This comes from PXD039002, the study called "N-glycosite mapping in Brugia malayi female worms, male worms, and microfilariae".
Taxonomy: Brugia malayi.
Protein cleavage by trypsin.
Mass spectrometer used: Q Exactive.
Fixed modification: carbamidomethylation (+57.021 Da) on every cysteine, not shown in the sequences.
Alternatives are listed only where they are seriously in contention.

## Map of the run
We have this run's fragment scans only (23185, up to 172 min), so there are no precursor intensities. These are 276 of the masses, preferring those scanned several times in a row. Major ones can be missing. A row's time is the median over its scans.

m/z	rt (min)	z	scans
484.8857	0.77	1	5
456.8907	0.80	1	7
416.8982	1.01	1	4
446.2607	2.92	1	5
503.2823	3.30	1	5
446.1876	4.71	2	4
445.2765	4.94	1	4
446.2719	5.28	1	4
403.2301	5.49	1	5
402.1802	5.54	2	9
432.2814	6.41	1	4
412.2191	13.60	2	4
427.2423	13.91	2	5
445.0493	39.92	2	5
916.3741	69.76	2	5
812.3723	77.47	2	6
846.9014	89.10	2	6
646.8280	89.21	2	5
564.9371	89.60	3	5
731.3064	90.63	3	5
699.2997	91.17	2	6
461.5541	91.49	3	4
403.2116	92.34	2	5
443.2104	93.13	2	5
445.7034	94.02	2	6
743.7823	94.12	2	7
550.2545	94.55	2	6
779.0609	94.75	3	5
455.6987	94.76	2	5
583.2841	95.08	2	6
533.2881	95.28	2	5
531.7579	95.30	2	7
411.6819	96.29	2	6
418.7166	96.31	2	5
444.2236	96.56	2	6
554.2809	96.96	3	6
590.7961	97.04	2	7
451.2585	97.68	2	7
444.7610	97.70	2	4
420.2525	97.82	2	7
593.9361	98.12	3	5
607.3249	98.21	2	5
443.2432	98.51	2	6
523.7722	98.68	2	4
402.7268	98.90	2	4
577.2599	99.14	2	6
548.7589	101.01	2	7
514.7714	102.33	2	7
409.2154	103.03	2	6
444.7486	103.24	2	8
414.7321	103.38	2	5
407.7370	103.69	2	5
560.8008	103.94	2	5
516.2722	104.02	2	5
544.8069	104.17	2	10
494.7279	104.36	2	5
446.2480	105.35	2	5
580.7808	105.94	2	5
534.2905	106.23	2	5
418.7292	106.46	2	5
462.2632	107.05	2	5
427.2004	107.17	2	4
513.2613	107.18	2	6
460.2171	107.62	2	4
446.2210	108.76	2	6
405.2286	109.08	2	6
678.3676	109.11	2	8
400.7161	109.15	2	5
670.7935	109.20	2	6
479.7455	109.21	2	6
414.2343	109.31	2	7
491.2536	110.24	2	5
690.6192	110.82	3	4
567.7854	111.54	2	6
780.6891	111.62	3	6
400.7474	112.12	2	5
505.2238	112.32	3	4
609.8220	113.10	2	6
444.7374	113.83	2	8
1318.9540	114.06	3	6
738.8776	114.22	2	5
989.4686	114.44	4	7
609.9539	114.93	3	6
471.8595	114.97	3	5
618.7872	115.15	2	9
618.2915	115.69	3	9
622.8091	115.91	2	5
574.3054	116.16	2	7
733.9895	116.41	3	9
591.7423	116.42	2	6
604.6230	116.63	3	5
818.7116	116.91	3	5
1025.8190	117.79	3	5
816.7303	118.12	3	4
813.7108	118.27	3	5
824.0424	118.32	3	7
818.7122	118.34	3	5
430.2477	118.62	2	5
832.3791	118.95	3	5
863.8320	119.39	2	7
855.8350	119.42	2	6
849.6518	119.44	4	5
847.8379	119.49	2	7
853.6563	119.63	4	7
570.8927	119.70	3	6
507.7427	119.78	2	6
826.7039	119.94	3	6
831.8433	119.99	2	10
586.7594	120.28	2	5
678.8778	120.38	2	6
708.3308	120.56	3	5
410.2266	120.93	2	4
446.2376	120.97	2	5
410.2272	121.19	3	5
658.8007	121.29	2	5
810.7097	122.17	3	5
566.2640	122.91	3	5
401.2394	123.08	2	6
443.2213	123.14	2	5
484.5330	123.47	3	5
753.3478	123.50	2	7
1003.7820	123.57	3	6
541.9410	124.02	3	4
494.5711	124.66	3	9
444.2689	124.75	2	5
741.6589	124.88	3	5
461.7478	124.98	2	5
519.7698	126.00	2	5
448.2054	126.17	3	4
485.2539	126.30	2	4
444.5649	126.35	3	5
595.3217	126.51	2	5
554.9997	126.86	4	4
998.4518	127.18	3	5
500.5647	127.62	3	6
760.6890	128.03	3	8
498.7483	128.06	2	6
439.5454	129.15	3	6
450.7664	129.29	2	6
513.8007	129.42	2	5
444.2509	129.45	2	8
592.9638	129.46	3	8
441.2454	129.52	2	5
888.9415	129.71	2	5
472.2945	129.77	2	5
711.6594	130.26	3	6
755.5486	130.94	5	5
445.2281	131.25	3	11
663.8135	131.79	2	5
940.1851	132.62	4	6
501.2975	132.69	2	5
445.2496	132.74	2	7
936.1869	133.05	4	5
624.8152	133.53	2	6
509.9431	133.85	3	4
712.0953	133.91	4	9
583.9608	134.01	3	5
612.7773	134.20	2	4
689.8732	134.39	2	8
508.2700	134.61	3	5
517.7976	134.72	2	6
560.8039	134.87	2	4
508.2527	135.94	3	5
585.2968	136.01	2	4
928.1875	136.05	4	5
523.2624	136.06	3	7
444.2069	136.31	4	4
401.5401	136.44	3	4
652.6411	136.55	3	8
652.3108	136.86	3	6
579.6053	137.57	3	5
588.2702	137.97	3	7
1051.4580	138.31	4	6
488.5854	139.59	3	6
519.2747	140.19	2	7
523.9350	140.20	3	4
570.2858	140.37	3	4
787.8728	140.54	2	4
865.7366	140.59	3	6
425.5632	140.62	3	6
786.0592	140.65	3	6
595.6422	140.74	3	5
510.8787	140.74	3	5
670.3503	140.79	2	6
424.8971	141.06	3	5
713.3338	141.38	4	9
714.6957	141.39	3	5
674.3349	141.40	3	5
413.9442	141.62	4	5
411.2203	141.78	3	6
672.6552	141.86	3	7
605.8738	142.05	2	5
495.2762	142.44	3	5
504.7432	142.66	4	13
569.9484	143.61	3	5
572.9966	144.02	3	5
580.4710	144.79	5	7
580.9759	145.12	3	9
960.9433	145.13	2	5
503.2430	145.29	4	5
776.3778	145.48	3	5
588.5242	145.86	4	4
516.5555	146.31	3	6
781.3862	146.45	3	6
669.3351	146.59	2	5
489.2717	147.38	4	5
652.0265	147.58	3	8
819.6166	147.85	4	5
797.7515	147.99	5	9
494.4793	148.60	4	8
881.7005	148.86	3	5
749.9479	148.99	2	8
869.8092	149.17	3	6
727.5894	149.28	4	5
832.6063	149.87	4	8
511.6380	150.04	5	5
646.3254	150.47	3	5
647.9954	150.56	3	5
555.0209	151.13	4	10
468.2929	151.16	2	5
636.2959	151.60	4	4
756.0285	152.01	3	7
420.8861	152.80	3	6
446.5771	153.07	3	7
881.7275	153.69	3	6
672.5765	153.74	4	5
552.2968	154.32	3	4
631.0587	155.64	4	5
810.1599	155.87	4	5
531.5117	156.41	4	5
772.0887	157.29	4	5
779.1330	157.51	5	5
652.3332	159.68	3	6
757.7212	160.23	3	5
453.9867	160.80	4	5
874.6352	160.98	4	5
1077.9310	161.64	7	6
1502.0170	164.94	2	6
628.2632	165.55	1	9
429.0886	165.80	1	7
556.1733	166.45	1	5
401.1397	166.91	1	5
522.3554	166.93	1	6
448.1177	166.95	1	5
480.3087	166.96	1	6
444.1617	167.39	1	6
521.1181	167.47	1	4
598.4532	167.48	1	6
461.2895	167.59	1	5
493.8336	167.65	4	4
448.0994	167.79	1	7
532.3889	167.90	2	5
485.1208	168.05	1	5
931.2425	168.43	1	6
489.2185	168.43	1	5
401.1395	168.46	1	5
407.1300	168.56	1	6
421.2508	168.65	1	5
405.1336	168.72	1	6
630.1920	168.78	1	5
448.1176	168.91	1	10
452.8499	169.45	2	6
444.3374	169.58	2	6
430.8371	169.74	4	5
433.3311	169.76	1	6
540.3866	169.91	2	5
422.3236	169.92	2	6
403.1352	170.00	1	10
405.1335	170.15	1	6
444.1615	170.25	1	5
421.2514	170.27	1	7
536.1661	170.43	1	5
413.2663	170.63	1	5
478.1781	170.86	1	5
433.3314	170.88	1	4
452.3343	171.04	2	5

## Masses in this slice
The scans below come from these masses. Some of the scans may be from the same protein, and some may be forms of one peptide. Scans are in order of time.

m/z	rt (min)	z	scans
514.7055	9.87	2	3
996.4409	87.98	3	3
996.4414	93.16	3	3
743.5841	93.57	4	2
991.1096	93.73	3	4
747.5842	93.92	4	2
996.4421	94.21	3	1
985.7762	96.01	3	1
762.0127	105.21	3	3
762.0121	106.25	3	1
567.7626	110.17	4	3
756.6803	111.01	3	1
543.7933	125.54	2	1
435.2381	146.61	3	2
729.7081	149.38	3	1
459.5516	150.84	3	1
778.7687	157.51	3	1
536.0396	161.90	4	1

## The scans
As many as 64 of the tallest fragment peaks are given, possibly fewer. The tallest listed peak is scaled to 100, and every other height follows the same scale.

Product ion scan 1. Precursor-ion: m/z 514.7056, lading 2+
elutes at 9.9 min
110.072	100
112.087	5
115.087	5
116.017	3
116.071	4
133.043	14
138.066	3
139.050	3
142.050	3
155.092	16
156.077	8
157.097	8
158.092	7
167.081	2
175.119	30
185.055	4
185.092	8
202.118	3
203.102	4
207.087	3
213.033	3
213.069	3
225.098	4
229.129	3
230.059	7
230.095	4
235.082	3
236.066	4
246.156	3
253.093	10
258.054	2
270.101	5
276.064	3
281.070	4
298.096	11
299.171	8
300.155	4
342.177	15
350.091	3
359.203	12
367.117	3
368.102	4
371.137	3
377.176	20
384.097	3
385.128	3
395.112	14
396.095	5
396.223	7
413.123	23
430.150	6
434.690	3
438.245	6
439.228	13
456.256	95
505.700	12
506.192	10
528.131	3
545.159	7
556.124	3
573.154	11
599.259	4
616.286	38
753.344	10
Annotation:
ion	m/z
imm(H)	110.072
y4	456.256
y5	616.286
y1	175.119
b3	413.123
y6 2+	377.176
y3-NH3	342.177
a1	133.043
b3-H2O	395.112
y4-NH3	439.228
precursor-H2O 2+	505.700
y3	359.203
int. HC	298.096
b4	573.154
int. DH	253.093
precursor-NH3 2+	506.192
y6	753.344
int. P(+15.99)A	185.092
int. P(+15.99)A-CO	157.097
a4	545.159
y1-NH3	158.092
y4-H2O	438.245
imm(R-NH3)	112.087
int. HC-CO	270.101
int. DH-CO	225.098
y5-NH3	599.259
b2	276.064
a3	385.128
y7 2+	434.690
y2-NH3	229.129
y2	246.156
int. CPP(+15.99)	371.137
b2-H2O	258.054
Possible peptides:
1. CDHCPP(+15.99)AR: likely, 75%
2. anything else: long shot, 25%

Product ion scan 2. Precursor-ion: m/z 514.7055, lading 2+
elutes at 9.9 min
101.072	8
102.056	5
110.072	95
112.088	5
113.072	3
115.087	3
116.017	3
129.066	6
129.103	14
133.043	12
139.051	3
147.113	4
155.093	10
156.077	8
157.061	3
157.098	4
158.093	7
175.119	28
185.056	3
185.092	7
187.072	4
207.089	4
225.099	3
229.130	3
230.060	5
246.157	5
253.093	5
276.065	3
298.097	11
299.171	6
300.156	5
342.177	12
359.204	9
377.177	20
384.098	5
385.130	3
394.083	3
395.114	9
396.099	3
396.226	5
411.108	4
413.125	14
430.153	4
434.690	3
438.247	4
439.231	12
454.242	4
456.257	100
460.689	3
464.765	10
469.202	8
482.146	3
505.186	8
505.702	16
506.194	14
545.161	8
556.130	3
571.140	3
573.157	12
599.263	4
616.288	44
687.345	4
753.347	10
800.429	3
Annotation:
ion	m/z
y4	456.257
imm(H)	110.072
y5	616.288
y1	175.119
y6 2+	377.177
precursor-H2O 2+	505.702
b3	413.125
precursor-NH3 2+	506.194
y4-NH3	439.231
b4	573.157
y3-NH3	342.177
a1	133.043
int. HC	298.097
y6	753.347
y3	359.204
b3-H2O	395.114
a4	545.161
int. P(+15.99)A	185.092
y1-NH3	158.093
int. DH	253.093
imm(R-NH3)	112.088
y2	246.157
int. P(+15.99)A-CO	157.098
y4-H2O	438.247
y5-NH3	599.263
y7 2+	434.690
int. DH-CO	225.099
b2	276.065
a3	385.130
y2-NH3	229.130
Possible peptides:
1. CDHCPP(+15.99)AR: likely, 75%
2. anything else: long shot, 25%

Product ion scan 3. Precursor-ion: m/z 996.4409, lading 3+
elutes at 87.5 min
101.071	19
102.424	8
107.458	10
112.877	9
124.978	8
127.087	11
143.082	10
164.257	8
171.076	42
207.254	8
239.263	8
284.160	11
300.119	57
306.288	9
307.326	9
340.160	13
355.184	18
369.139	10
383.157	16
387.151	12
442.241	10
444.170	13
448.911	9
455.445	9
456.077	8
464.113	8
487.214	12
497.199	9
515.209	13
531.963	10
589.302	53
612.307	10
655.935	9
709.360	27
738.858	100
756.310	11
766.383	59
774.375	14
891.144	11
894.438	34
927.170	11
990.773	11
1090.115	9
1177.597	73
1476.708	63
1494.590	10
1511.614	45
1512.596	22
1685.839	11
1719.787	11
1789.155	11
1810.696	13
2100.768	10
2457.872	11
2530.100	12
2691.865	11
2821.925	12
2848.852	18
Annotation:
ion	m/z
y15 2+	738.858
y12	1177.597
y15	1476.708
y8	766.383
int. P(+15.99)GE	300.119
y12 2+	589.302
b17	1511.614
int. GP(+15.99)	171.076
y9	894.438
y7	709.360
imm(Q)	101.071
y7 2+	355.184
y16 2+	774.375
b4	340.160
b20	1810.696
int. P(+15.99)GI	284.160
y18	1719.787
precursor-NH3 3+	990.773
a2	127.087
b17-NH3	1494.590
y6	612.307
y4	442.241
int. GP(+15.99)-CO	143.082
Possible peptides:
1. GPQGP(+15.99)P(+15.99)GDAGM(+15.99)PGTDGAP(+15.99)GEP(+15.99)GIQGPP(+15.99)GP(+15.99)PGR: long shot, 15%
2. GPQGP(+15.99)PGDAGM(+15.99)P(+15.99)GTDGAP(+15.99)GEP(+15.99)GIQGPP(+15.99)GP(+15.99)PGR: long shot, 15%
3. anything else: likely, 70%
The site of the modification is ambiguous.

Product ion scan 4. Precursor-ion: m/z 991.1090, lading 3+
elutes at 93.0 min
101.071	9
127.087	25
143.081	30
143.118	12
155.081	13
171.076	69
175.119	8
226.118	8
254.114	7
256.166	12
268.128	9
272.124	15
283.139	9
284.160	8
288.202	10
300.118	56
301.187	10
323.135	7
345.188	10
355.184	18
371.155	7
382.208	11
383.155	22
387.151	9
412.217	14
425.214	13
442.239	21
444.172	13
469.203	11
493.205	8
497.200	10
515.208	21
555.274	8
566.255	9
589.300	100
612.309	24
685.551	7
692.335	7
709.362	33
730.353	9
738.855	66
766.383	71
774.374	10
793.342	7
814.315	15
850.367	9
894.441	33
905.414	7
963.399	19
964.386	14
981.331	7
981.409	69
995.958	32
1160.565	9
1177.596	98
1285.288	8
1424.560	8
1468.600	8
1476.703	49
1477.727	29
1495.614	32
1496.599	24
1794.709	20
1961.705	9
Annotation:
ion	m/z
y12 2+	589.300
y12	1177.596
y8	766.383
b11	981.409
int. P(+15.99)G	171.076
y15 2+	738.855
int. P(+15.99)GE	300.118
y15	1476.703
y9	894.441
y7	709.362
b17	1495.614
y21 2+	995.958
int. P(+15.99)G-CO	143.081
a2	127.087
y6	612.309
int. PP(+15.99)GD	383.155
int. P(+15.99)GTDGA	515.208
y4	442.239
b20	1794.709
b11-H2O	963.399
y7 2+	355.184
int. P(+15.99)GT	272.124
int. P(+15.99)GIQ	412.217
b11-NH3	964.386
b2	155.081
y4-NH3	425.214
int. P(+15.99)GTDG	444.172
y3	345.188
y16 2+	774.374
b3	283.139
b10	850.367
int. P(+15.99)GTD	387.151
imm(Q)	101.071
int. GPP(+15.99)	268.128
y12-NH3	1160.565
int. P(+15.99)GI	284.160
int. PQ	226.118
b16	1424.560
y1	175.119
y7-NH3	692.335
int. AP(+15.99)GE	371.155
int. P(+15.99)GT-H2O	254.114
b9	793.342
b4-NH3	323.135
Possible peptides:
1. GPQGPP(+15.99)GDAGMP(+15.99)GTDGAP(+15.99)GEP(+15.99)GIQGPP(+15.99)GPP(+15.99)GR: long shot, 35%
2. anything else: likely, 65%

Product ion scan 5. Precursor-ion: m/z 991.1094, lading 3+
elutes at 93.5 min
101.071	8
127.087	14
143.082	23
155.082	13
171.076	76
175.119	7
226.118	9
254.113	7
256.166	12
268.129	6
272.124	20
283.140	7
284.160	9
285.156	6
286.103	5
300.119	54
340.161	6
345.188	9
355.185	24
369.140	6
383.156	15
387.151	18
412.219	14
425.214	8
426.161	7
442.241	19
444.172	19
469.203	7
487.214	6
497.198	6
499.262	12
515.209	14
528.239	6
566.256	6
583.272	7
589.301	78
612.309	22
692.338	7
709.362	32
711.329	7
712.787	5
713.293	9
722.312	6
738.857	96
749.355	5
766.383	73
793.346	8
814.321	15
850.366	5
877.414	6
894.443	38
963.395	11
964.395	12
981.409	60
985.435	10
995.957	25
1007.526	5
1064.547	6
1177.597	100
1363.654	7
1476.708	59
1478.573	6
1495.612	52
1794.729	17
Annotation:
ion	m/z
y12	1177.597
y15 2+	738.857
y12 2+	589.301
int. P(+15.99)G	171.076
y8	766.383
b11	981.409
y15	1476.708
int. P(+15.99)GE	300.119
b17	1495.612
y9	894.443
y7	709.362
y21 2+	995.957
y7 2+	355.185
int. P(+15.99)G-CO	143.082
y6	612.309
int. P(+15.99)GT	272.124
y4	442.241
int. P(+15.99)GTDG	444.172
int. P(+15.99)GTD	387.151
b20	1794.729
int. PP(+15.99)GD	383.156
int. P(+15.99)GTDGA	515.209
int. P(+15.99)GIQ	412.219
a2	127.087
b2	155.082
y5	499.262
b11-H2O M+1	964.395
b11-H2O	963.395
precursor-NH3 3+	985.435
y3	345.188
int. P(+15.99)GI	284.160
int. PQ	226.118
y4-NH3	425.214
imm(Q)	101.071
b9	793.346
y1	175.119
int. P(+15.99)GEP(+15.99)GI	583.272
int. P(+15.99)GT-H2O	254.113
y14	1363.654
b3	283.140
y7-NH3	692.338
y11	1064.547
b8	722.312
y9-NH3	877.414
b17-NH3	1478.573
int. GPP(+15.99)	268.129
b4	340.161
y8-NH3	749.355
int. P(+15.99)GD	286.103
y10	1007.526
b10	850.366
Possible peptides:
1. GPQGPP(+15.99)GDAGMP(+15.99)GTDGAP(+15.99)GEP(+15.99)GIQGPP(+15.99)GPP(+15.99)GR: likely, 70%
2. anything else: long shot, 30%

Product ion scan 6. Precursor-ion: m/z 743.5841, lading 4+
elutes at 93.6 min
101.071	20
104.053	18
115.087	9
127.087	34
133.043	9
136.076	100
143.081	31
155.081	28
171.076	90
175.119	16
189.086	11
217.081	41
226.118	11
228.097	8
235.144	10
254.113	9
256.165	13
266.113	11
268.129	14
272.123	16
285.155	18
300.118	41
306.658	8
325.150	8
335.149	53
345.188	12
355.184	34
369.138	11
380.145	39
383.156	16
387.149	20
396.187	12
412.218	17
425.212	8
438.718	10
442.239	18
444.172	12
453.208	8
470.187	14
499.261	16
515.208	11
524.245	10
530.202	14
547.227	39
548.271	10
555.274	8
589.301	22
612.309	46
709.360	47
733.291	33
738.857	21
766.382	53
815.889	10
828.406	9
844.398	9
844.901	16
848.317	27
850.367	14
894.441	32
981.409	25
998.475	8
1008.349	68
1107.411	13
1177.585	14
Annotation:
ion	m/z
y8	766.382
y7	709.360
y6	612.309
int. P(+15.99)GE	300.118
a2	127.087
y7 2+	355.184
y9	894.441
b2	155.081
b11	981.409
y12 2+	589.301
y15 2+	738.857
int. P(+15.99)GTD	387.149
imm(Q)	101.071
y4	442.239
imm(M)	104.053
int. P(+15.99)GIQ	412.218
int. P(+15.99)GT	272.123
int. PP(+15.99)GD	383.156
y1	175.119
y5	499.261
int. GPP(+15.99)	268.129
b10	850.367
y12	1177.585
int. P(+15.99)GEP(+15.99)G	470.187
y3	345.188
int. P(+15.99)GTDG	444.172
int. QGPP(+15.99)	396.187
int. P(+15.99)GTDGA	515.208
b3-NH3	266.113
int. P(+15.99)GT-H2O	254.113
y6 2+	306.658
y4-NH3	425.212
int. GPP(+15.99)G	325.150
Possible peptides:
1. GPQGPP(+15.99)GDAGMP(+15.99)GTDGAP(+15.99)GEP(+15.99)GIQGPP(+15.99)GPP(+15.99)GR: long shot, 30%
2. GPQGP(+15.99)PGDAGMP(+15.99)GTDGAP(+15.99)GEP(+15.99)GIQGPP(+15.99)GPP(+15.99)GR: long shot, 10%
3. anything else: toss-up, 60%
The site of the modification is ambiguous.

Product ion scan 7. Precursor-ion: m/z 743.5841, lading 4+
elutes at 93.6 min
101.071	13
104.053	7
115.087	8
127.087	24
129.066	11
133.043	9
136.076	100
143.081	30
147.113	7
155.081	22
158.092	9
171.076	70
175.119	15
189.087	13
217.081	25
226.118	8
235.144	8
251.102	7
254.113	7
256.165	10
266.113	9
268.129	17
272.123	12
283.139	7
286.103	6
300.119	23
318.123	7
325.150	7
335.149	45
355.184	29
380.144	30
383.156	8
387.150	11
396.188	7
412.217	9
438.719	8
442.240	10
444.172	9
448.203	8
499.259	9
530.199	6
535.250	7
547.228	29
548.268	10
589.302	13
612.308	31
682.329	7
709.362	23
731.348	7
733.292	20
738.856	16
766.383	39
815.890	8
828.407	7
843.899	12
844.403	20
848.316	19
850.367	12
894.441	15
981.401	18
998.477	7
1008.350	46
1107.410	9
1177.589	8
Annotation:
ion	m/z
y8	766.383
y6	612.308
y7 2+	355.184
a2	127.087
int. P(+15.99)GE	300.119
y7	709.362
b2	155.081
b11	981.401
int. GPP(+15.99)	268.129
y15 2+	738.856
y1	175.119
y9	894.441
y12 2+	589.302
imm(Q)	101.071
int. P(+15.99)GT	272.123
b10	850.367
int. P(+15.99)GTD	387.150
y4	442.240
int. P(+15.99)GTDG	444.172
y5	499.259
int. P(+15.99)GIQ	412.217
y1-NH3	158.092
b3-NH3	266.113
y12	1177.589
int. PP(+15.99)GD	383.156
y14 2+	682.329
imm(M)	104.053
int. PP(+15.99)GPP(+15.99)G	535.250
b3	283.139
int. QGPP(+15.99)	396.188
int. P(+15.99)GT-H2O	254.113
int. GPP(+15.99)G	325.150
int. P(+15.99)GD	286.103
Possible peptides:
1. GPQGPP(+15.99)GDAGMP(+15.99)GTDGAP(+15.99)GEP(+15.99)GIQGPP(+15.99)GPP(+15.99)GR: long shot, 35%
2. anything else: likely, 65%

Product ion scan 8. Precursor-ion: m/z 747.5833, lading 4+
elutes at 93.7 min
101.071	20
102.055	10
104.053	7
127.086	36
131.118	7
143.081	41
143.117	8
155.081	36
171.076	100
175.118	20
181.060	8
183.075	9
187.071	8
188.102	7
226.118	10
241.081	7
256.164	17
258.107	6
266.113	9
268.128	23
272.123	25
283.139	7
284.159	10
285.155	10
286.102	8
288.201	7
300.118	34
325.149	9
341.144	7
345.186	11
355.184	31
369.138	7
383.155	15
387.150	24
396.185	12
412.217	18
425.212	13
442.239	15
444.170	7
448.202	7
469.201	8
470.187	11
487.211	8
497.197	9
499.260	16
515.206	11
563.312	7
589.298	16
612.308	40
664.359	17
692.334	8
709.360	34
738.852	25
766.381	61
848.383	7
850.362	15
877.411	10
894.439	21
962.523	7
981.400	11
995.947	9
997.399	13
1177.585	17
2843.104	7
Annotation:
ion	m/z
int. P(+15.99)G	171.076
y8	766.381
int. P(+15.99)G-CO	143.081
y6	612.308
b2	155.081
a2	127.086
y7	709.360
int. P(+15.99)GE	300.118
y7 2+	355.184
int. P(+15.99)GT	272.123
y15 2+	738.852
int. P(+15.99)GTD	387.150
int. GPP(+15.99)	268.128
y9	894.439
imm(Q)	101.071
y1	175.118
int. P(+15.99)GIQ	412.217
y12	1177.585
y12 2+	589.298
y5	499.260
y4	442.239
b10	850.362
int. PP(+15.99)GD	383.155
y4-NH3	425.212
b11	997.399
int. QGPP(+15.99)	396.185
y3	345.186
int. P(+15.99)GEP(+15.99)G	470.187
int. P(+15.99)GTDGA	515.206
y9-NH3	877.411
int. PQ	226.118
imm(E)	102.055
int. P(+15.99)GI	284.159
b3-NH3	266.113
int. GPP(+15.99)G	325.149
y21 2+	995.947
int. P(+15.99)GD	286.102
y7-NH3	692.334
int. DA	187.071
int. P(+15.99)GTDG	444.170
imm(M)	104.053
b3	283.139
Possible peptides:
1. GPQGPP(+15.99)GDAGM(+15.99)P(+15.99)GTDGAP(+15.99)GEP(+15.99)GIQGPP(+15.99)GPP(+15.99)GR: long shot, 35%
2. anything else: likely, 65%

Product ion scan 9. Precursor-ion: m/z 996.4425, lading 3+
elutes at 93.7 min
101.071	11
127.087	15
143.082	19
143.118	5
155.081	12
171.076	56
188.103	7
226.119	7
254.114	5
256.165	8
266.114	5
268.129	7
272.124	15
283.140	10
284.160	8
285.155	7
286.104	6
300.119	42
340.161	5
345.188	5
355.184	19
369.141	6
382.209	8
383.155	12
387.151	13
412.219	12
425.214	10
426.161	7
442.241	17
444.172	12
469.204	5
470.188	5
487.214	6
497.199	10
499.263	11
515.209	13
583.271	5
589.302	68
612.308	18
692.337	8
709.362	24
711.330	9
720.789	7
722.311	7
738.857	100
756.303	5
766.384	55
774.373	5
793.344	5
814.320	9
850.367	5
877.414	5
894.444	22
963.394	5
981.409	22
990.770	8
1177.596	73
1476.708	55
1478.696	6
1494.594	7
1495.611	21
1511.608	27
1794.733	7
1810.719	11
Annotation:
ion	m/z
y15 2+	738.857
y12	1177.596
y12 2+	589.302
int. P(+15.99)G	171.076
y15	1476.708
y8	766.384
int. P(+15.99)GE	300.119
b17	1511.608
y7	709.362
y9	894.444
y7 2+	355.184
int. P(+15.99)G-CO	143.082
y6	612.308
y4	442.241
a2	127.087
int. P(+15.99)GT	272.124
int. P(+15.99)GTD	387.151
int. P(+15.99)GTDGA	515.209
int. PP(+15.99)GD	383.155
int. P(+15.99)GTDG	444.172
int. P(+15.99)GIQ	412.219
b2	155.081
b20	1810.719
imm(Q)	101.071
y5	499.263
y4-NH3	425.214
b3	283.140
int. P(+15.99)GI	284.160
precursor-NH3 3+	990.770
y7-NH3	692.337
b8	722.311
int. GPP(+15.99)	268.129
int. PQ	226.119
int. P(+15.99)GD	286.104
int. P(+15.99)GT-H2O	254.114
b4	340.161
y9-NH3	877.414
b10	850.367
y3	345.188
int. P(+15.99)GEP(+15.99)GI	583.271
int. P(+15.99)GEP(+15.99)G	470.188
b9	793.344
b3-NH3	266.114
y16 2+	774.373
Possible peptides:
1. GPQGPP(+15.99)GDAGM(+15.99)P(+15.99)GTDGAP(+15.99)GEP(+15.99)GIQGPP(+15.99)GPP(+15.99)GR: likely, 65%
2. anything else: long shot, 35%

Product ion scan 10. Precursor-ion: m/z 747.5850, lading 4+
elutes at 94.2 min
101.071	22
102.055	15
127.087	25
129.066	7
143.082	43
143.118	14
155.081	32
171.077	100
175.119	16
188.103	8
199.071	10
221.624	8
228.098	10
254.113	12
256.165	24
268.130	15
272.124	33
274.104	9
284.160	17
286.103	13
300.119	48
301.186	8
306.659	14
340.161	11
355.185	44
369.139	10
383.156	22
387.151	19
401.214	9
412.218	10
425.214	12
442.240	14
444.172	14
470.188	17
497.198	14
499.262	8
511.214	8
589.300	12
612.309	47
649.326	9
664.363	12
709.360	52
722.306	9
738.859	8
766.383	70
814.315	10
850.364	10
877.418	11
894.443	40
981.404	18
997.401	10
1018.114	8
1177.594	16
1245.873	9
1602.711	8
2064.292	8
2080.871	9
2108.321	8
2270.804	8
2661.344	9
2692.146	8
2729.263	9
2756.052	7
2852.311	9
Annotation:
ion	m/z
int. GP(+15.99)	171.077
y8	766.383
y7	709.360
int. P(+15.99)GE	300.119
y6	612.309
y7 2+	355.185
int. GP(+15.99)-CO	143.082
y9	894.443
int. P(+15.99)GT	272.124
b2	155.081
a2	127.087
imm(Q)	101.071
int. P(+15.99)PGD	383.156
int. P(+15.99)GTD	387.151
int. P(+15.99)GI	284.160
int. P(+15.99)GEP(+15.99)G	470.188
y12	1177.594
y1	175.119
imm(E)	102.055
int. GP(+15.99)P	268.130
int. P(+15.99)GTDG	444.172
y6 2+	306.659
y4	442.240
y4-NH3	425.214
y12 2+	589.300
int. P(+15.99)GT-H2O	254.113
y9-NH3	877.418
b4	340.161
b11	997.401
int. P(+15.99)GIQ	412.218
b10	850.364
int. GTD	274.104
b8	722.306
y5	499.262
y15 2+	738.859
int. P(+15.99)PGDAG	511.214
y4 2+	221.624
int. AG	129.066
Possible peptides:
1. GPQGP(+15.99)PGDAGM(+15.99)P(+15.99)GTDGAP(+15.99)GEP(+15.99)GIQGPP(+15.99)GPP(+15.99)GR: long shot, 20%
2. GPQGPP(+15.99)GDAGM(+15.99)P(+15.99)GTDGAP(+15.99)GEP(+15.99)GIQGPP(+15.99)GP(+15.99)PGR: long shot, 20%
3. anything else: toss-up, 60%
The site of the modification is ambiguous.

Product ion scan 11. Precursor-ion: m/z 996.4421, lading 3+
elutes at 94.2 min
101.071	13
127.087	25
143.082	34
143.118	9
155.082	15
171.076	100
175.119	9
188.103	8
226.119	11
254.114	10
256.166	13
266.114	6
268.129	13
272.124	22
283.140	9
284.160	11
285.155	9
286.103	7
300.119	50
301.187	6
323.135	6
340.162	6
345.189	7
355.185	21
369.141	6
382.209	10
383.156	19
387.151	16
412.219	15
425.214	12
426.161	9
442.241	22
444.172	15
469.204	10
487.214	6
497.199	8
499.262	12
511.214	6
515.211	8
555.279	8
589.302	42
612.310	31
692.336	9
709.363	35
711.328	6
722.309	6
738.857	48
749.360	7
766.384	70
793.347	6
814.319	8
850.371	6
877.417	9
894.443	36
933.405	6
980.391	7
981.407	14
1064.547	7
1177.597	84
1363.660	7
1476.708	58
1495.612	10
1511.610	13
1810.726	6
Annotation:
ion	m/z
int. P(+15.99)G	171.076
y12	1177.597
y8	766.384
y15	1476.708
int. P(+15.99)GE	300.119
y15 2+	738.857
y12 2+	589.302
y9	894.443
y7	709.363
int. P(+15.99)G-CO	143.082
y6	612.310
a2	127.087
int. P(+15.99)GT	272.124
y4	442.241
y7 2+	355.185
int. PP(+15.99)GD	383.156
int. P(+15.99)GTD	387.151
int. P(+15.99)GTDG	444.172
b2	155.082
int. P(+15.99)GIQ	412.219
int. GPP(+15.99)	268.129
b17	1511.610
imm(Q)	101.071
y4-NH3	425.214
y5	499.262
int. P(+15.99)GI	284.160
int. PQ	226.119
int. P(+15.99)GT-H2O	254.114
b3	283.140
y7-NH3	692.336
y9-NH3	877.417
y1	175.119
int. P(+15.99)GTDGA	515.211
y3	345.189
y11	1064.547
int. P(+15.99)GD	286.103
y14	1363.660
y8-NH3	749.360
b3-NH3	266.114
b20	1810.726
b10	850.371
b4	340.162
b8	722.309
b11-CH4SO	933.405
int. PP(+15.99)GDAG	511.214
b9	793.347
b4-NH3	323.135
Possible peptides:
1. GPQGPP(+15.99)GDAGM(+15.99)P(+15.99)GTDGAP(+15.99)GEP(+15.99)GIQGPP(+15.99)GPP(+15.99)GR: likely, 70%
2. anything else: long shot, 30%

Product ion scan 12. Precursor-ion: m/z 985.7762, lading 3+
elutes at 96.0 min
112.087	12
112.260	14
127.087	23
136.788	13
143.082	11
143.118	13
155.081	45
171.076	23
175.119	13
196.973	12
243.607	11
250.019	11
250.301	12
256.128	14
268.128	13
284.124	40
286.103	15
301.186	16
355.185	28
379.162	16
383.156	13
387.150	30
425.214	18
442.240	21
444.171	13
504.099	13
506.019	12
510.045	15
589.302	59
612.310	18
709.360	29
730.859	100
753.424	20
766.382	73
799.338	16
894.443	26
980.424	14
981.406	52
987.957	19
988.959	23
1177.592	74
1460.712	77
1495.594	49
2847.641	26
Annotation:
ion	m/z
y15 2+	730.859
y15	1460.712
y12	1177.592
y8	766.382
y12 2+	589.302
b11	981.406
b2	155.081
int. PGE	284.124
int. P(+15.99)GTD	387.150
y7	709.360
y7 2+	355.185
y9	894.443
int. P(+15.99)G	171.076
a2	127.087
y4	442.240
y21 2+	987.957
y4-NH3	425.214
y6	612.310
y1	175.119
int. P(+15.99)GTDG	444.171
int. GPP(+15.99)	268.128
imm(R-NH3)	112.087
int. P(+15.99)G-CO	143.082
Possible peptides:
1. GPQGPPGDAGM(+15.99)P(+15.99)GTDGAPGEP(+15.99)GIQGPP(+15.99)GPP(+15.99)GR: long shot, 20%
2. GPQGPP(+15.99)GDAGMP(+15.99)GTDGAPGEP(+15.99)GIQGPP(+15.99)GP(+15.99)PGR: long shot, 10%
3. anything else: likely, 70%
The site of the modification is ambiguous.

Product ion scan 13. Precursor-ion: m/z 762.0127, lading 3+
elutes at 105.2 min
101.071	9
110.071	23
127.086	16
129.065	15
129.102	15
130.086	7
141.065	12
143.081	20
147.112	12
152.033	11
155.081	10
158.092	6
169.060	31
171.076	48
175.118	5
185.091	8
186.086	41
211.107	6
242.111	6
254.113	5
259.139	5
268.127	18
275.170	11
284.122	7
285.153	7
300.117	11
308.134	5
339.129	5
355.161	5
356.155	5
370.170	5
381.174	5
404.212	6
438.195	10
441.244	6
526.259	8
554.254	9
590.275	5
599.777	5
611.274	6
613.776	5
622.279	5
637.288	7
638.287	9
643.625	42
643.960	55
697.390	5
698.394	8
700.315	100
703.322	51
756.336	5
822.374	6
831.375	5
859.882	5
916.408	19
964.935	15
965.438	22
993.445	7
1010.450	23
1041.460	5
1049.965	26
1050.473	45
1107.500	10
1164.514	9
Annotation:
ion	m/z
y22 3+	700.315
y7	703.322
y22 2+ M+1	1050.473
b2	186.086
b2-NH3	169.060
y22 2+	1049.965
imm(H)	110.071
y10	1010.450
y20 2+ M+1	965.438
y19 2+	916.408
int. P(+15.99)GP	268.127
y20 2+	964.935
y1-H2O	129.102
y1	147.112
y3	275.170
int. P(+15.99)GE	300.117
int. P(+15.99)GPP(+15.99)G	438.195
y11	1107.500
y12	1164.514
imm(Q)	101.071
y11 2+	554.254
y1-NH3	130.086
int. P(+15.99)GP(+15.99)	284.122
y21 2+	993.445
a2	158.092
y8-H2O	822.374
y4	404.212
int. GP(+15.99)A	242.111
y22-NH3 2+	1041.460
int. P(+15.99)AGQ	370.170
b4-NH3	339.129
int. P(+15.99)GP(+15.99)A	355.161
b4	356.155
y18 2+	859.882
y6	590.275
int. P(+15.99)GPP(+15.99)	381.174
int. P(+15.99)GH	308.134
y17 2+	831.375
precursor-NH3 3+	756.336
Possible peptides:
1. GQP(+15.99)GPP(+15.99)GP(+15.99)AGQQGPP(+15.99)GHP(+15.99)GEEGAK: likely, 75%
2. anything else: long shot, 25%

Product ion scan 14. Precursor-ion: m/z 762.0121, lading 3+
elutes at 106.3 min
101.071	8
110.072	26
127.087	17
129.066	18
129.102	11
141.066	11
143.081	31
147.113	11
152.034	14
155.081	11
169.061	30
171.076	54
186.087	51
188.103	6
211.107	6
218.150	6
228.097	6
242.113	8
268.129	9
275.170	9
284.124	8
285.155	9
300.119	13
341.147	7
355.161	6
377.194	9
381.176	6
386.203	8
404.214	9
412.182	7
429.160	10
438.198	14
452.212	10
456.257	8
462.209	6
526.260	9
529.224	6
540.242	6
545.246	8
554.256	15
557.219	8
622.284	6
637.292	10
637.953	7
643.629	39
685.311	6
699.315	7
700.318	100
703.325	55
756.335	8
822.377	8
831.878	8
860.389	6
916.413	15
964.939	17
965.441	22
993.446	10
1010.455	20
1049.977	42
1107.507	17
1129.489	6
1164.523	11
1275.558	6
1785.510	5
Annotation:
ion	m/z
y22 3+	700.318
y7	703.325
int. P(+15.99)G	171.076
b2	186.087
y22 2+	1049.977
int. P(+15.99)G-CO	143.081
b2-NH3	169.061
imm(H)	110.072
y20 2+ M+1	965.441
y10	1010.455
int. AG	129.066
int. GP-CO	127.087
y11	1107.507
y20 2+	964.939
y11 2+	554.256
y19 2+	916.413
int. P(+15.99)GPP(+15.99)G	438.198
int. P(+15.99)GE	300.119
y1	147.113
y1-H2O	129.102
int. GP	155.081
y12	1164.523
y21 2+	993.446
int. P(+15.99)GEE	429.160
int. PP(+15.99)GP(+15.99)A	452.212
y3	275.170
int. P(+15.99)GP	268.129
y4	404.214
int. QP(+15.99)	242.113
int. P(+15.99)GEEGA	557.219
precursor-NH3 3+	756.335
y8-H2O	822.377
imm(Q)	101.071
int. P(+15.99)GP(+15.99)	284.124
y11-H2O 2+	545.246
y4-H2O	386.203
y8-NH3 2+	412.182
int. P(+15.99)GPP(+15.99)	381.176
int. PP(+15.99)	211.107
int. P(+15.99)GP(+15.99)AGQ	540.242
int. P(+15.99)GP(+15.99)A	355.161
y2	218.150
y7-H2O	685.311
y13-NH3	1275.558
Possible peptides:
1. GQP(+15.99)GPP(+15.99)GP(+15.99)AGQQGPP(+15.99)GHP(+15.99)GEEGAK: likely, 70%
2. anything else: long shot, 30%

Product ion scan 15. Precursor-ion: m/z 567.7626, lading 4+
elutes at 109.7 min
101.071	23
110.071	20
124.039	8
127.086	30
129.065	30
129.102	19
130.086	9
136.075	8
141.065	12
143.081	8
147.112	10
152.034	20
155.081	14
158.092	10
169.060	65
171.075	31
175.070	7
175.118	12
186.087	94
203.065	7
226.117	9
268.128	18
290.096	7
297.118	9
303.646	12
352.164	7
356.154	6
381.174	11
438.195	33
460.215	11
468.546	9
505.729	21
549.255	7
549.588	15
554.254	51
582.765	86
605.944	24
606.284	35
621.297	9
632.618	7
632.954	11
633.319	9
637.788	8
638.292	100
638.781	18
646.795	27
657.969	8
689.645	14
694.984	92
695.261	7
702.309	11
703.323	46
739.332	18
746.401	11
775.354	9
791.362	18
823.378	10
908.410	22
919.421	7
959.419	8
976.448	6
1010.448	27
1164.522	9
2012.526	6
Annotation:
ion	m/z
y20 3+	638.292
b2	186.087
y22 3+	694.984
y12 2+	582.765
b2-NH3	169.060
y11 2+	554.254
y7	703.323
y19 3+ M+1	606.284
int. P(+15.99)GPP(+15.99)G	438.195
int. P(+15.99)G	171.075
int. AG	129.065
int. GP-CO	127.086
y13 2+	646.795
y10	1010.448
y19 3+	605.944
imm(Q)	101.071
y19 2+	908.410
y10 2+	505.729
imm(H)	110.071
y1-H2O	129.102
y15 2+	739.332
int. P(+15.99)GP	268.128
b9	791.362
int. GP	155.081
int. P(+15.99)GPP(+15.99)	381.174
y1	147.112
a2	158.092
y17 2+	823.378
y1-NH3	130.086
y12	1164.522
int. GPA	226.117
y13-H2O 2+	637.788
int. P(+15.99)G-CO	143.081
b11-NH3	959.419
y7 2+	352.164
y17 3+	549.255
b4	356.154
b11	976.448
Possible peptides:
1. GQP(+15.99)GPP(+15.99)GPAGQQGPP(+15.99)GHP(+15.99)GEEGAK: long shot, 35%
2. anything else: likely, 65%

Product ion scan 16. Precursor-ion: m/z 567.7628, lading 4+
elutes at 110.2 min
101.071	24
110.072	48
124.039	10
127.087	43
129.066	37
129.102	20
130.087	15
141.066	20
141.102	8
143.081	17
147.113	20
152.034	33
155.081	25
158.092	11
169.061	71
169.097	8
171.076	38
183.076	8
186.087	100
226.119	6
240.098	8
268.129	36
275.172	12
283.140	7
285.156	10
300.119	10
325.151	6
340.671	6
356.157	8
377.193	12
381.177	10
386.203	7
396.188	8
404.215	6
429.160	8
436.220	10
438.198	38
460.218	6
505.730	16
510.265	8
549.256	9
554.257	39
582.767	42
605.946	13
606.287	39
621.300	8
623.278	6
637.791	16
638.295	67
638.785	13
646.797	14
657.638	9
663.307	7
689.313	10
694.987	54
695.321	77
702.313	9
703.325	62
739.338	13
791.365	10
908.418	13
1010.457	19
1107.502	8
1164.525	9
Annotation:
ion	m/z
b2	186.087
y22 3+ M+1	695.321
b2-NH3	169.061
y20 3+	638.295
y7	703.325
y22 3+	694.987
imm(H)	110.072
int. GP-CO	127.087
y12 2+	582.767
y11 2+	554.257
int. P(+15.99)G	171.076
int. P(+15.99)GPP(+15.99)G	438.198
int. AG	129.066
int. P(+15.99)GP	268.129
int. GP	155.081
imm(Q)	101.071
y1	147.113
y1-H2O	129.102
y10	1010.457
int. P(+15.99)G-CO	143.081
y10 2+	505.730
y13-H2O 2+	637.791
y1-NH3	130.087
y13 2+	646.797
y19 3+	605.946
y19 2+	908.418
y15 2+	739.338
y3	275.172
a2	158.092
int. P(+15.99)GPP(+15.99)	381.177
int. PP(+15.99)GPA	436.220
int. P(+15.99)GE	300.119
b9	791.365
y17 3+	549.256
b8-H2O	702.313
y12	1164.525
int. PA	169.097
y11	1107.502
int. PA-CO	141.102
int. P(+15.99)GEE	429.160
b4	356.157
int. QP(+15.99)GP	396.188
int. QGP	283.140
y4-H2O	386.203
b7	623.278
int. GPP(+15.99)G	325.151
y4	404.215
int. GPA	226.119
Possible peptides:
1. GQP(+15.99)GPP(+15.99)GPAGQQGPP(+15.99)GHP(+15.99)GEEGAK: likely, 65%
2. anything else: long shot, 35%

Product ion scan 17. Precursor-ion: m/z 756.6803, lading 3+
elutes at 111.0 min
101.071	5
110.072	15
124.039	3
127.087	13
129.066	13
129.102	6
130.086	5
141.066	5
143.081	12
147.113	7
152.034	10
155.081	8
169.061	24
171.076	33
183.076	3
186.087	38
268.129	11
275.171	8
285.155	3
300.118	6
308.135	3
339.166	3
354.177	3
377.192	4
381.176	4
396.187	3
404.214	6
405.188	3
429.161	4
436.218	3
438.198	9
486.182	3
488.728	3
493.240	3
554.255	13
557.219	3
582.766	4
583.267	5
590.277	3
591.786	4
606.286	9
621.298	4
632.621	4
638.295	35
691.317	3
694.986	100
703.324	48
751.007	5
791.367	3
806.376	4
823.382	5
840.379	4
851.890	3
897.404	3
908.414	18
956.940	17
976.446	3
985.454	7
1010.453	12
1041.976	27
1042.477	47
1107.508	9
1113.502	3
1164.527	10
Annotation:
ion	m/z
y22 3+	694.986
y7	703.324
y22 2+ M+1	1042.477
b2	186.087
int. P(+15.99)G	171.076
y22 2+	1041.976
b2-NH3	169.061
y19 2+	908.414
y20 2+	956.940
imm(H)	110.072
y11 2+	554.255
int. AG	129.066
int. GP-CO	127.087
int. P(+15.99)G-CO	143.081
y10	1010.453
int. P(+15.99)GP	268.129
y12	1164.527
int. P(+15.99)GPP(+15.99)G	438.198
y11	1107.508
y3	275.171
int. GP	155.081
y1	147.113
y21 2+	985.454
y1-H2O	129.102
int. P(+15.99)GE	300.118
y4	404.214
y1-NH3	130.086
y17 2+	823.382
imm(Q)	101.071
y12 2+ M+1	583.267
precursor-NH3 3+	751.007
int. P(+15.99)GEE	429.161
y8	840.379
y12 2+	582.766
int. P(+15.99)GPP(+15.99)	381.176
b9	791.367
int. PP(+15.99)GPAG	493.240
y18 2+	851.890
y6	590.277
int. QP(+15.99)GP	396.187
b11	976.446
int. PP(+15.99)GPA	436.218
int. PP(+15.99)GH	405.188
int. P(+15.99)GPA	339.166
y9	897.404
int. PAGQ	354.177
int. P(+15.99)GH	308.135
int. P(+15.99)GEEGA	557.219
int. P(+15.99)GEEG	486.182
Possible peptides:
1. GQP(+15.99)GPP(+15.99)GPAGQQGPP(+15.99)GHP(+15.99)GEEGAK: very likely, 90%

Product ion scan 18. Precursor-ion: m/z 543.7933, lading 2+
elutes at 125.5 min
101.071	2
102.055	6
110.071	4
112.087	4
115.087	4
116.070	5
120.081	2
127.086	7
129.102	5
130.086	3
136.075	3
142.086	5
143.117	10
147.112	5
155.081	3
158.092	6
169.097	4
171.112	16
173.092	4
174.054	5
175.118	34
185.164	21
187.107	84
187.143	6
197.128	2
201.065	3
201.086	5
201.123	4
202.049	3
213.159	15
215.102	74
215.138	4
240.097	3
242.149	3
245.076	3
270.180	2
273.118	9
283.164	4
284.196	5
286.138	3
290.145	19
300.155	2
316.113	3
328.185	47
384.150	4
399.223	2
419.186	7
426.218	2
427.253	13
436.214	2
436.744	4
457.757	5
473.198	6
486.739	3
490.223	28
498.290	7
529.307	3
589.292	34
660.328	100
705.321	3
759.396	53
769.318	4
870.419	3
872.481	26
Annotation:
ion	m/z
y6	660.328
a2	187.107
b2	215.102
y7	759.396
b3	328.185
y5	589.292
y1	175.118
y4	490.223
y8	872.481
int. VL-CO	185.164
y2	290.145
int. VA	171.112
int. VL	213.159
b4	427.253
int. VA-CO	143.117
y2-NH3	273.118
y3	419.186
b5	498.290
y1-NH3	158.092
y4-NH3	473.198
imm(E)	102.055
int. AE	201.086
int. LVA	284.196
imm(R-NH3)	112.087
int. AE-CO	173.092
y8 2+	436.744
int. AVA	242.149
int. AED	316.113
int. ED	245.076
int. VAE	300.155
int. VAV	270.180
Possible peptides:
1. DVLVAVAEDR: near certain, 99%

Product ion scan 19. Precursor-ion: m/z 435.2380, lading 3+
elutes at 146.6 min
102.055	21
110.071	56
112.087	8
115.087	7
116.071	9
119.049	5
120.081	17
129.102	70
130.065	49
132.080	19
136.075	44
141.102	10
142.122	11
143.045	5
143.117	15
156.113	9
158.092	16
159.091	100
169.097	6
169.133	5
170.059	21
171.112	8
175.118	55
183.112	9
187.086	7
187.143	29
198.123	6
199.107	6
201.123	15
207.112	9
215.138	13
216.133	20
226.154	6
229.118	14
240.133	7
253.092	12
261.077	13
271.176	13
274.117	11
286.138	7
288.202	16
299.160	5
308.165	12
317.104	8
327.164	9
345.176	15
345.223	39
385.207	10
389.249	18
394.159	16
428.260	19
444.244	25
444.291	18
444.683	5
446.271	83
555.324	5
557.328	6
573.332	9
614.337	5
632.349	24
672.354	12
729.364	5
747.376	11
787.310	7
Annotation:
ion	m/z
imm(W)	159.091
y4	446.271
y1	175.118
int. TI-CO	187.143
b4	444.244
y5	632.349
imm(E)	102.055
b2	216.133
y4-H2O	428.260
y3	389.249
y1-NH3	158.092
y2	288.202
int. EV-CO	201.123
b3	345.176
int. EV	229.118
int. TI	215.138
y2-NH3	271.176
y5-NH3 2+	308.165
b6	672.354
y6	747.376
b3-H2O	327.164
imm(R-NH3)	112.087
b2-NH3	199.107
b5	557.328
b2-H2O	198.123
y6-H2O	729.364
y5-H2O	614.337
Possible peptides:
1. SKEVIDWGTIR: near certain, 99%

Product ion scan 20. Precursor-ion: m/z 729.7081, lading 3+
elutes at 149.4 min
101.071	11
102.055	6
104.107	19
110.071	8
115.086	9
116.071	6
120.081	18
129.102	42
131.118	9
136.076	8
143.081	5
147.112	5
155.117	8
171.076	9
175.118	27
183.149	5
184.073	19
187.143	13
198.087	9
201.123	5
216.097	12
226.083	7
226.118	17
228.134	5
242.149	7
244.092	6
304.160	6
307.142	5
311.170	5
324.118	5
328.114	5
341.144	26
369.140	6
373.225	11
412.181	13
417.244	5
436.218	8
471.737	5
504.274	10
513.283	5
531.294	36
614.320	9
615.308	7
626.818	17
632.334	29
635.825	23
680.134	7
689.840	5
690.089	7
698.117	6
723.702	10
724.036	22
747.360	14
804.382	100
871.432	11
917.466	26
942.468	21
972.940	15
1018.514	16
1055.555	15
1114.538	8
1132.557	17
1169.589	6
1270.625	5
Annotation:
ion	m/z
y7	804.382
b5	531.294
y5	632.334
y1	175.118
int. PQD	341.144
y8	917.466
b12 2+	635.825
precursor-NH3 3+	724.036
b9	942.468
b12-H2O 2+	626.818
y10	1132.557
int. PQ	226.118
y9	1018.514
b10	1055.555
y6	747.360
int. APQD	412.181
int. NT	216.097
imm(Q)	101.071
b3	373.225
b8	871.432
precursor-H2O 3+	723.702
y4	504.274
y5-H2O	614.320
int. NT-H2O	198.087
b8 2+	436.218
y10-H2O	1114.538
y5-NH3	615.308
imm(E)	102.055
int. QD	244.092
y2	304.160
b11	1169.589
b5-H2O	513.283
int. SL	201.123
int. LN	228.134
b9 2+	471.737
y3	417.244
Possible peptides:
1. KLMSAPQDALNTLGDQSLER: near certain, 99%

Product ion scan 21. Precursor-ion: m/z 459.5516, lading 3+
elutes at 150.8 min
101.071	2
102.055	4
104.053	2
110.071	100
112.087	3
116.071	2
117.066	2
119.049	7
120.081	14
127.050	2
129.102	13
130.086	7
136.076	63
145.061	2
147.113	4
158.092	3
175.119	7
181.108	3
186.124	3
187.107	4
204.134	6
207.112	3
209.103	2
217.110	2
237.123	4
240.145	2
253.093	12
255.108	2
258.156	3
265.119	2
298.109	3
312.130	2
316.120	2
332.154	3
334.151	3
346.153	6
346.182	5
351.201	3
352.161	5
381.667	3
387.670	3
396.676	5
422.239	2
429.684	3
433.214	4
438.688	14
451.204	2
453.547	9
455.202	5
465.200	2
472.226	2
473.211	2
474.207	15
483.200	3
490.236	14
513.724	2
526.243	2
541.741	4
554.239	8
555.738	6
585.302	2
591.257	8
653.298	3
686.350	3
Annotation:
ion	m/z
imm(H)	110.071
imm(Y)	136.076
imm(F)	120.081
y1-H2O	129.102
b2	253.093
precursor-H2O 3+	453.547
b5	554.239
y1-NH3	130.086
y2	204.134
b6 2+	346.153
b3	352.161
b7 2+	396.676
y2-NH3	187.107
y1	147.113
int. TY-CO	237.123
int. AH-CO	181.108
y6	686.350
y3	351.201
y2-H2O	186.124
b4	483.200
b3-H2O	334.151
b7-H2O 2+	387.670
int. AH	209.103
int. TY	265.119
b9 2+	513.724
int. AHTY	473.211
y5	585.302
y4	422.239
imm(M)	104.053
b2 2+	127.050
a5	526.243
Possible peptides:
1. HDVMAHTYAFGK: near certain, 99%
Probably mixed in: HSDRHENAYAYGSGNR, 4+, precursor 459.21. Ions: y1 175.119, y3 346.182, y4 433.214, y5 490.236, y6 653.298

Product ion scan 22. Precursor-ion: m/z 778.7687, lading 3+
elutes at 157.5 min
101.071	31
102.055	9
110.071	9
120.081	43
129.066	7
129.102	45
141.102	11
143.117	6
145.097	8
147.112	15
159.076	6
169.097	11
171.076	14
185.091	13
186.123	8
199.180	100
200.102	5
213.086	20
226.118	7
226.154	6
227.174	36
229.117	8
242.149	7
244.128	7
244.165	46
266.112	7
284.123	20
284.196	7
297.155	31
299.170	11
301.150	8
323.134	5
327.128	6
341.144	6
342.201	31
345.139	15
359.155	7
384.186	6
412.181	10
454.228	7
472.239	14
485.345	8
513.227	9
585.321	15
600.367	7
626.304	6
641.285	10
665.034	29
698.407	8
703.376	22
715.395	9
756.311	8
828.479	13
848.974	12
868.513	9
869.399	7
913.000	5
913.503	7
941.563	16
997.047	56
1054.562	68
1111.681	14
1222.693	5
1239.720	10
Annotation:
ion	m/z
a2	199.180
y19 2+	1054.562
y18 2+	997.047
y2	244.165
y1-H2O	129.102
b2	227.174
imm(Q)	101.071
b3	342.201
int. PAQ	297.155
y18 3+	665.034
y19 3+	703.376
int. DPA	284.123
int. DP	213.086
y8	941.563
int. QSE	345.139
y1	147.112
int. LDDK	472.239
y7	828.479
int. DP-CO	185.091
y15 2+	848.974
int. PA-CO	141.102
int. PA	169.097
int. IQG	299.170
int. PAQSEQ	641.285
int. DPAQ	412.181
y11	1239.720
y6	715.395
imm(E)	102.055
int. PAQSE	513.227
int. ID	229.117
y4	485.345
int. QI	242.149
int. DK	244.128
y16 2+ M+1	913.503
int. GIL	284.196
int. DDK	359.155
y5	600.367
int. PAQS	384.186
int. QSE-H2O	327.128
y2-H2O	226.154
int. AQ	200.102
y16 2+	913.000
y11-NH3	1222.693
Possible peptides:
1. IIDPAQSEQIQGILLDDKLPK: near certain, 99%

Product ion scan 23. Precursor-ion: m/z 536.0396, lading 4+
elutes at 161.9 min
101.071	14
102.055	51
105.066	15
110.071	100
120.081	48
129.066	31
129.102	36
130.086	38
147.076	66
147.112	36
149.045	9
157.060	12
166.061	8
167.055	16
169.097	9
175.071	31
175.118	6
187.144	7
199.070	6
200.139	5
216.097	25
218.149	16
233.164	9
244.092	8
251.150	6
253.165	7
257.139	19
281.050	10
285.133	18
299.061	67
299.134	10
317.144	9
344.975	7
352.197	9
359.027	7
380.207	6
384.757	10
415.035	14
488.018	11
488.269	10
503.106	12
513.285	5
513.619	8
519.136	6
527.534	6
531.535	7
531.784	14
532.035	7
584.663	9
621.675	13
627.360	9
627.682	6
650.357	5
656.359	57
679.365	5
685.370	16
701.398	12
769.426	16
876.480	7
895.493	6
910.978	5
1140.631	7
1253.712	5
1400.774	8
Annotation:
ion	m/z
imm(H)	110.071
a2	147.076
y17 3+	656.359
imm(E)	102.055
imm(F)	120.081
y1-NH3	130.086
y1	147.112
y1-H2O	129.102
b2	175.071
int. SQ	216.097
int. HF-CO	257.139
int. HF	285.133
y13 2+	769.426
y2	218.149
y18 3+	685.370
precursor-NH3 4+	531.784
imm(Q)	101.071
b2-H2O	157.060
int. SQT-H2O	299.134
y7 2+	384.757
int. SQT	317.144
y15 3+	584.663
int. TIH	352.197
y11 2+	627.360
int. PA	169.097
b3-H2O	244.092
y12	1400.774
y13 3+ M+1	513.619
y10	1140.631
precursor-NH3 4+ M+1	532.035
precursor-H2O 4+	531.535
int. IH	251.150
y2-H2O	200.139
y11	1253.712
y13 3+	513.285
Possible peptides:
1. SSSQTIHFLNEELRPAIAK: near certain, 99%

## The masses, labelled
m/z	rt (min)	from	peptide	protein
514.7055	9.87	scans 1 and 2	CDHCPP(+15.99)AR (uncertain)	bma-col-137, if the peptide is right
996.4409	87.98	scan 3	GPQGP(+15.99)P(+15.99)GDAGM(+15.99)PGTDGAP(+15.99)GEP(+15.99)GIQGPP(+15.99)GP(+15.99)PGR (only a guess)	bma-col-137, if the peptide is right
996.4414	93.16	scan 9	GPQGPP(+15.99)GDAGM(+15.99)P(+15.99)GTDGAP(+15.99)GEP(+15.99)GIQGPP(+15.99)GPP(+15.99)GR (uncertain)	bma-col-137, if the peptide is right
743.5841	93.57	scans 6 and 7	GPQGPP(+15.99)GDAGMP(+15.99)GTDGAP(+15.99)GEP(+15.99)GIQGPP(+15.99)GPP(+15.99)GR (only a guess)	bma-col-137, if the peptide is right
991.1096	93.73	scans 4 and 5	GPQGPP(+15.99)GDAGMP(+15.99)GTDGAP(+15.99)GEP(+15.99)GIQGPP(+15.99)GPP(+15.99)GR (uncertain)	bma-col-137, if the peptide is right
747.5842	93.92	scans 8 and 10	GPQGPP(+15.99)GDAGM(+15.99)P(+15.99)GTDGAP(+15.99)GEP(+15.99)GIQGPP(+15.99)GPP(+15.99)GR (only a guess)	bma-col-137, if the peptide is right
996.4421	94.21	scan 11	GPQGPP(+15.99)GDAGM(+15.99)P(+15.99)GTDGAP(+15.99)GEP(+15.99)GIQGPP(+15.99)GPP(+15.99)GR (uncertain)	bma-col-137, if the peptide is right
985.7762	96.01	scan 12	GPQGPPGDAGM(+15.99)P(+15.99)GTDGAPGEP(+15.99)GIQGPP(+15.99)GPP(+15.99)GR (only a guess)	bma-col-137, if the peptide is right
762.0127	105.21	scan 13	GQP(+15.99)GPP(+15.99)GP(+15.99)AGQQGPP(+15.99)GHP(+15.99)GEEGAK (uncertain)	bma-col-137, if the peptide is right
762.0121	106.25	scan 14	GQP(+15.99)GPP(+15.99)GP(+15.99)AGQQGPP(+15.99)GHP(+15.99)GEEGAK (uncertain)	bma-col-137, if the peptide is right
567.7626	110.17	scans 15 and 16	GQP(+15.99)GPP(+15.99)GPAGQQGPP(+15.99)GHP(+15.99)GEEGAK (uncertain)	bma-col-137, if the peptide is right
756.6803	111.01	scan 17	GQP(+15.99)GPP(+15.99)GPAGQQGPP(+15.99)GHP(+15.99)GEEGAK	bma-col-137
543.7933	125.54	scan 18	DVLVAVAEDR	bma-tppp-1
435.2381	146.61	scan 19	SKEVIDWGTIR	bma-adsl-1
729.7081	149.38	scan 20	KLMSAPQDALNTLGDQSLER	bma-adsl-1
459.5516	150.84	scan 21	HDVMAHTYAFGK	bma-adsl-1
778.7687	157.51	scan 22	IIDPAQSEQIQGILLDDKLPK	Bma-cah-3
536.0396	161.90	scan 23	SSSQTIHFLNEELRPAIAK	bma-adsl-1

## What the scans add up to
- Scans 19, 20, 21 and 23: 4 peptides of Adenylosuccinate lyase (bma-adsl-1, A0A0I9N4H5). These scans cover residues 68-78, 86-97, 310-329 and 451-469 of its 483 residues.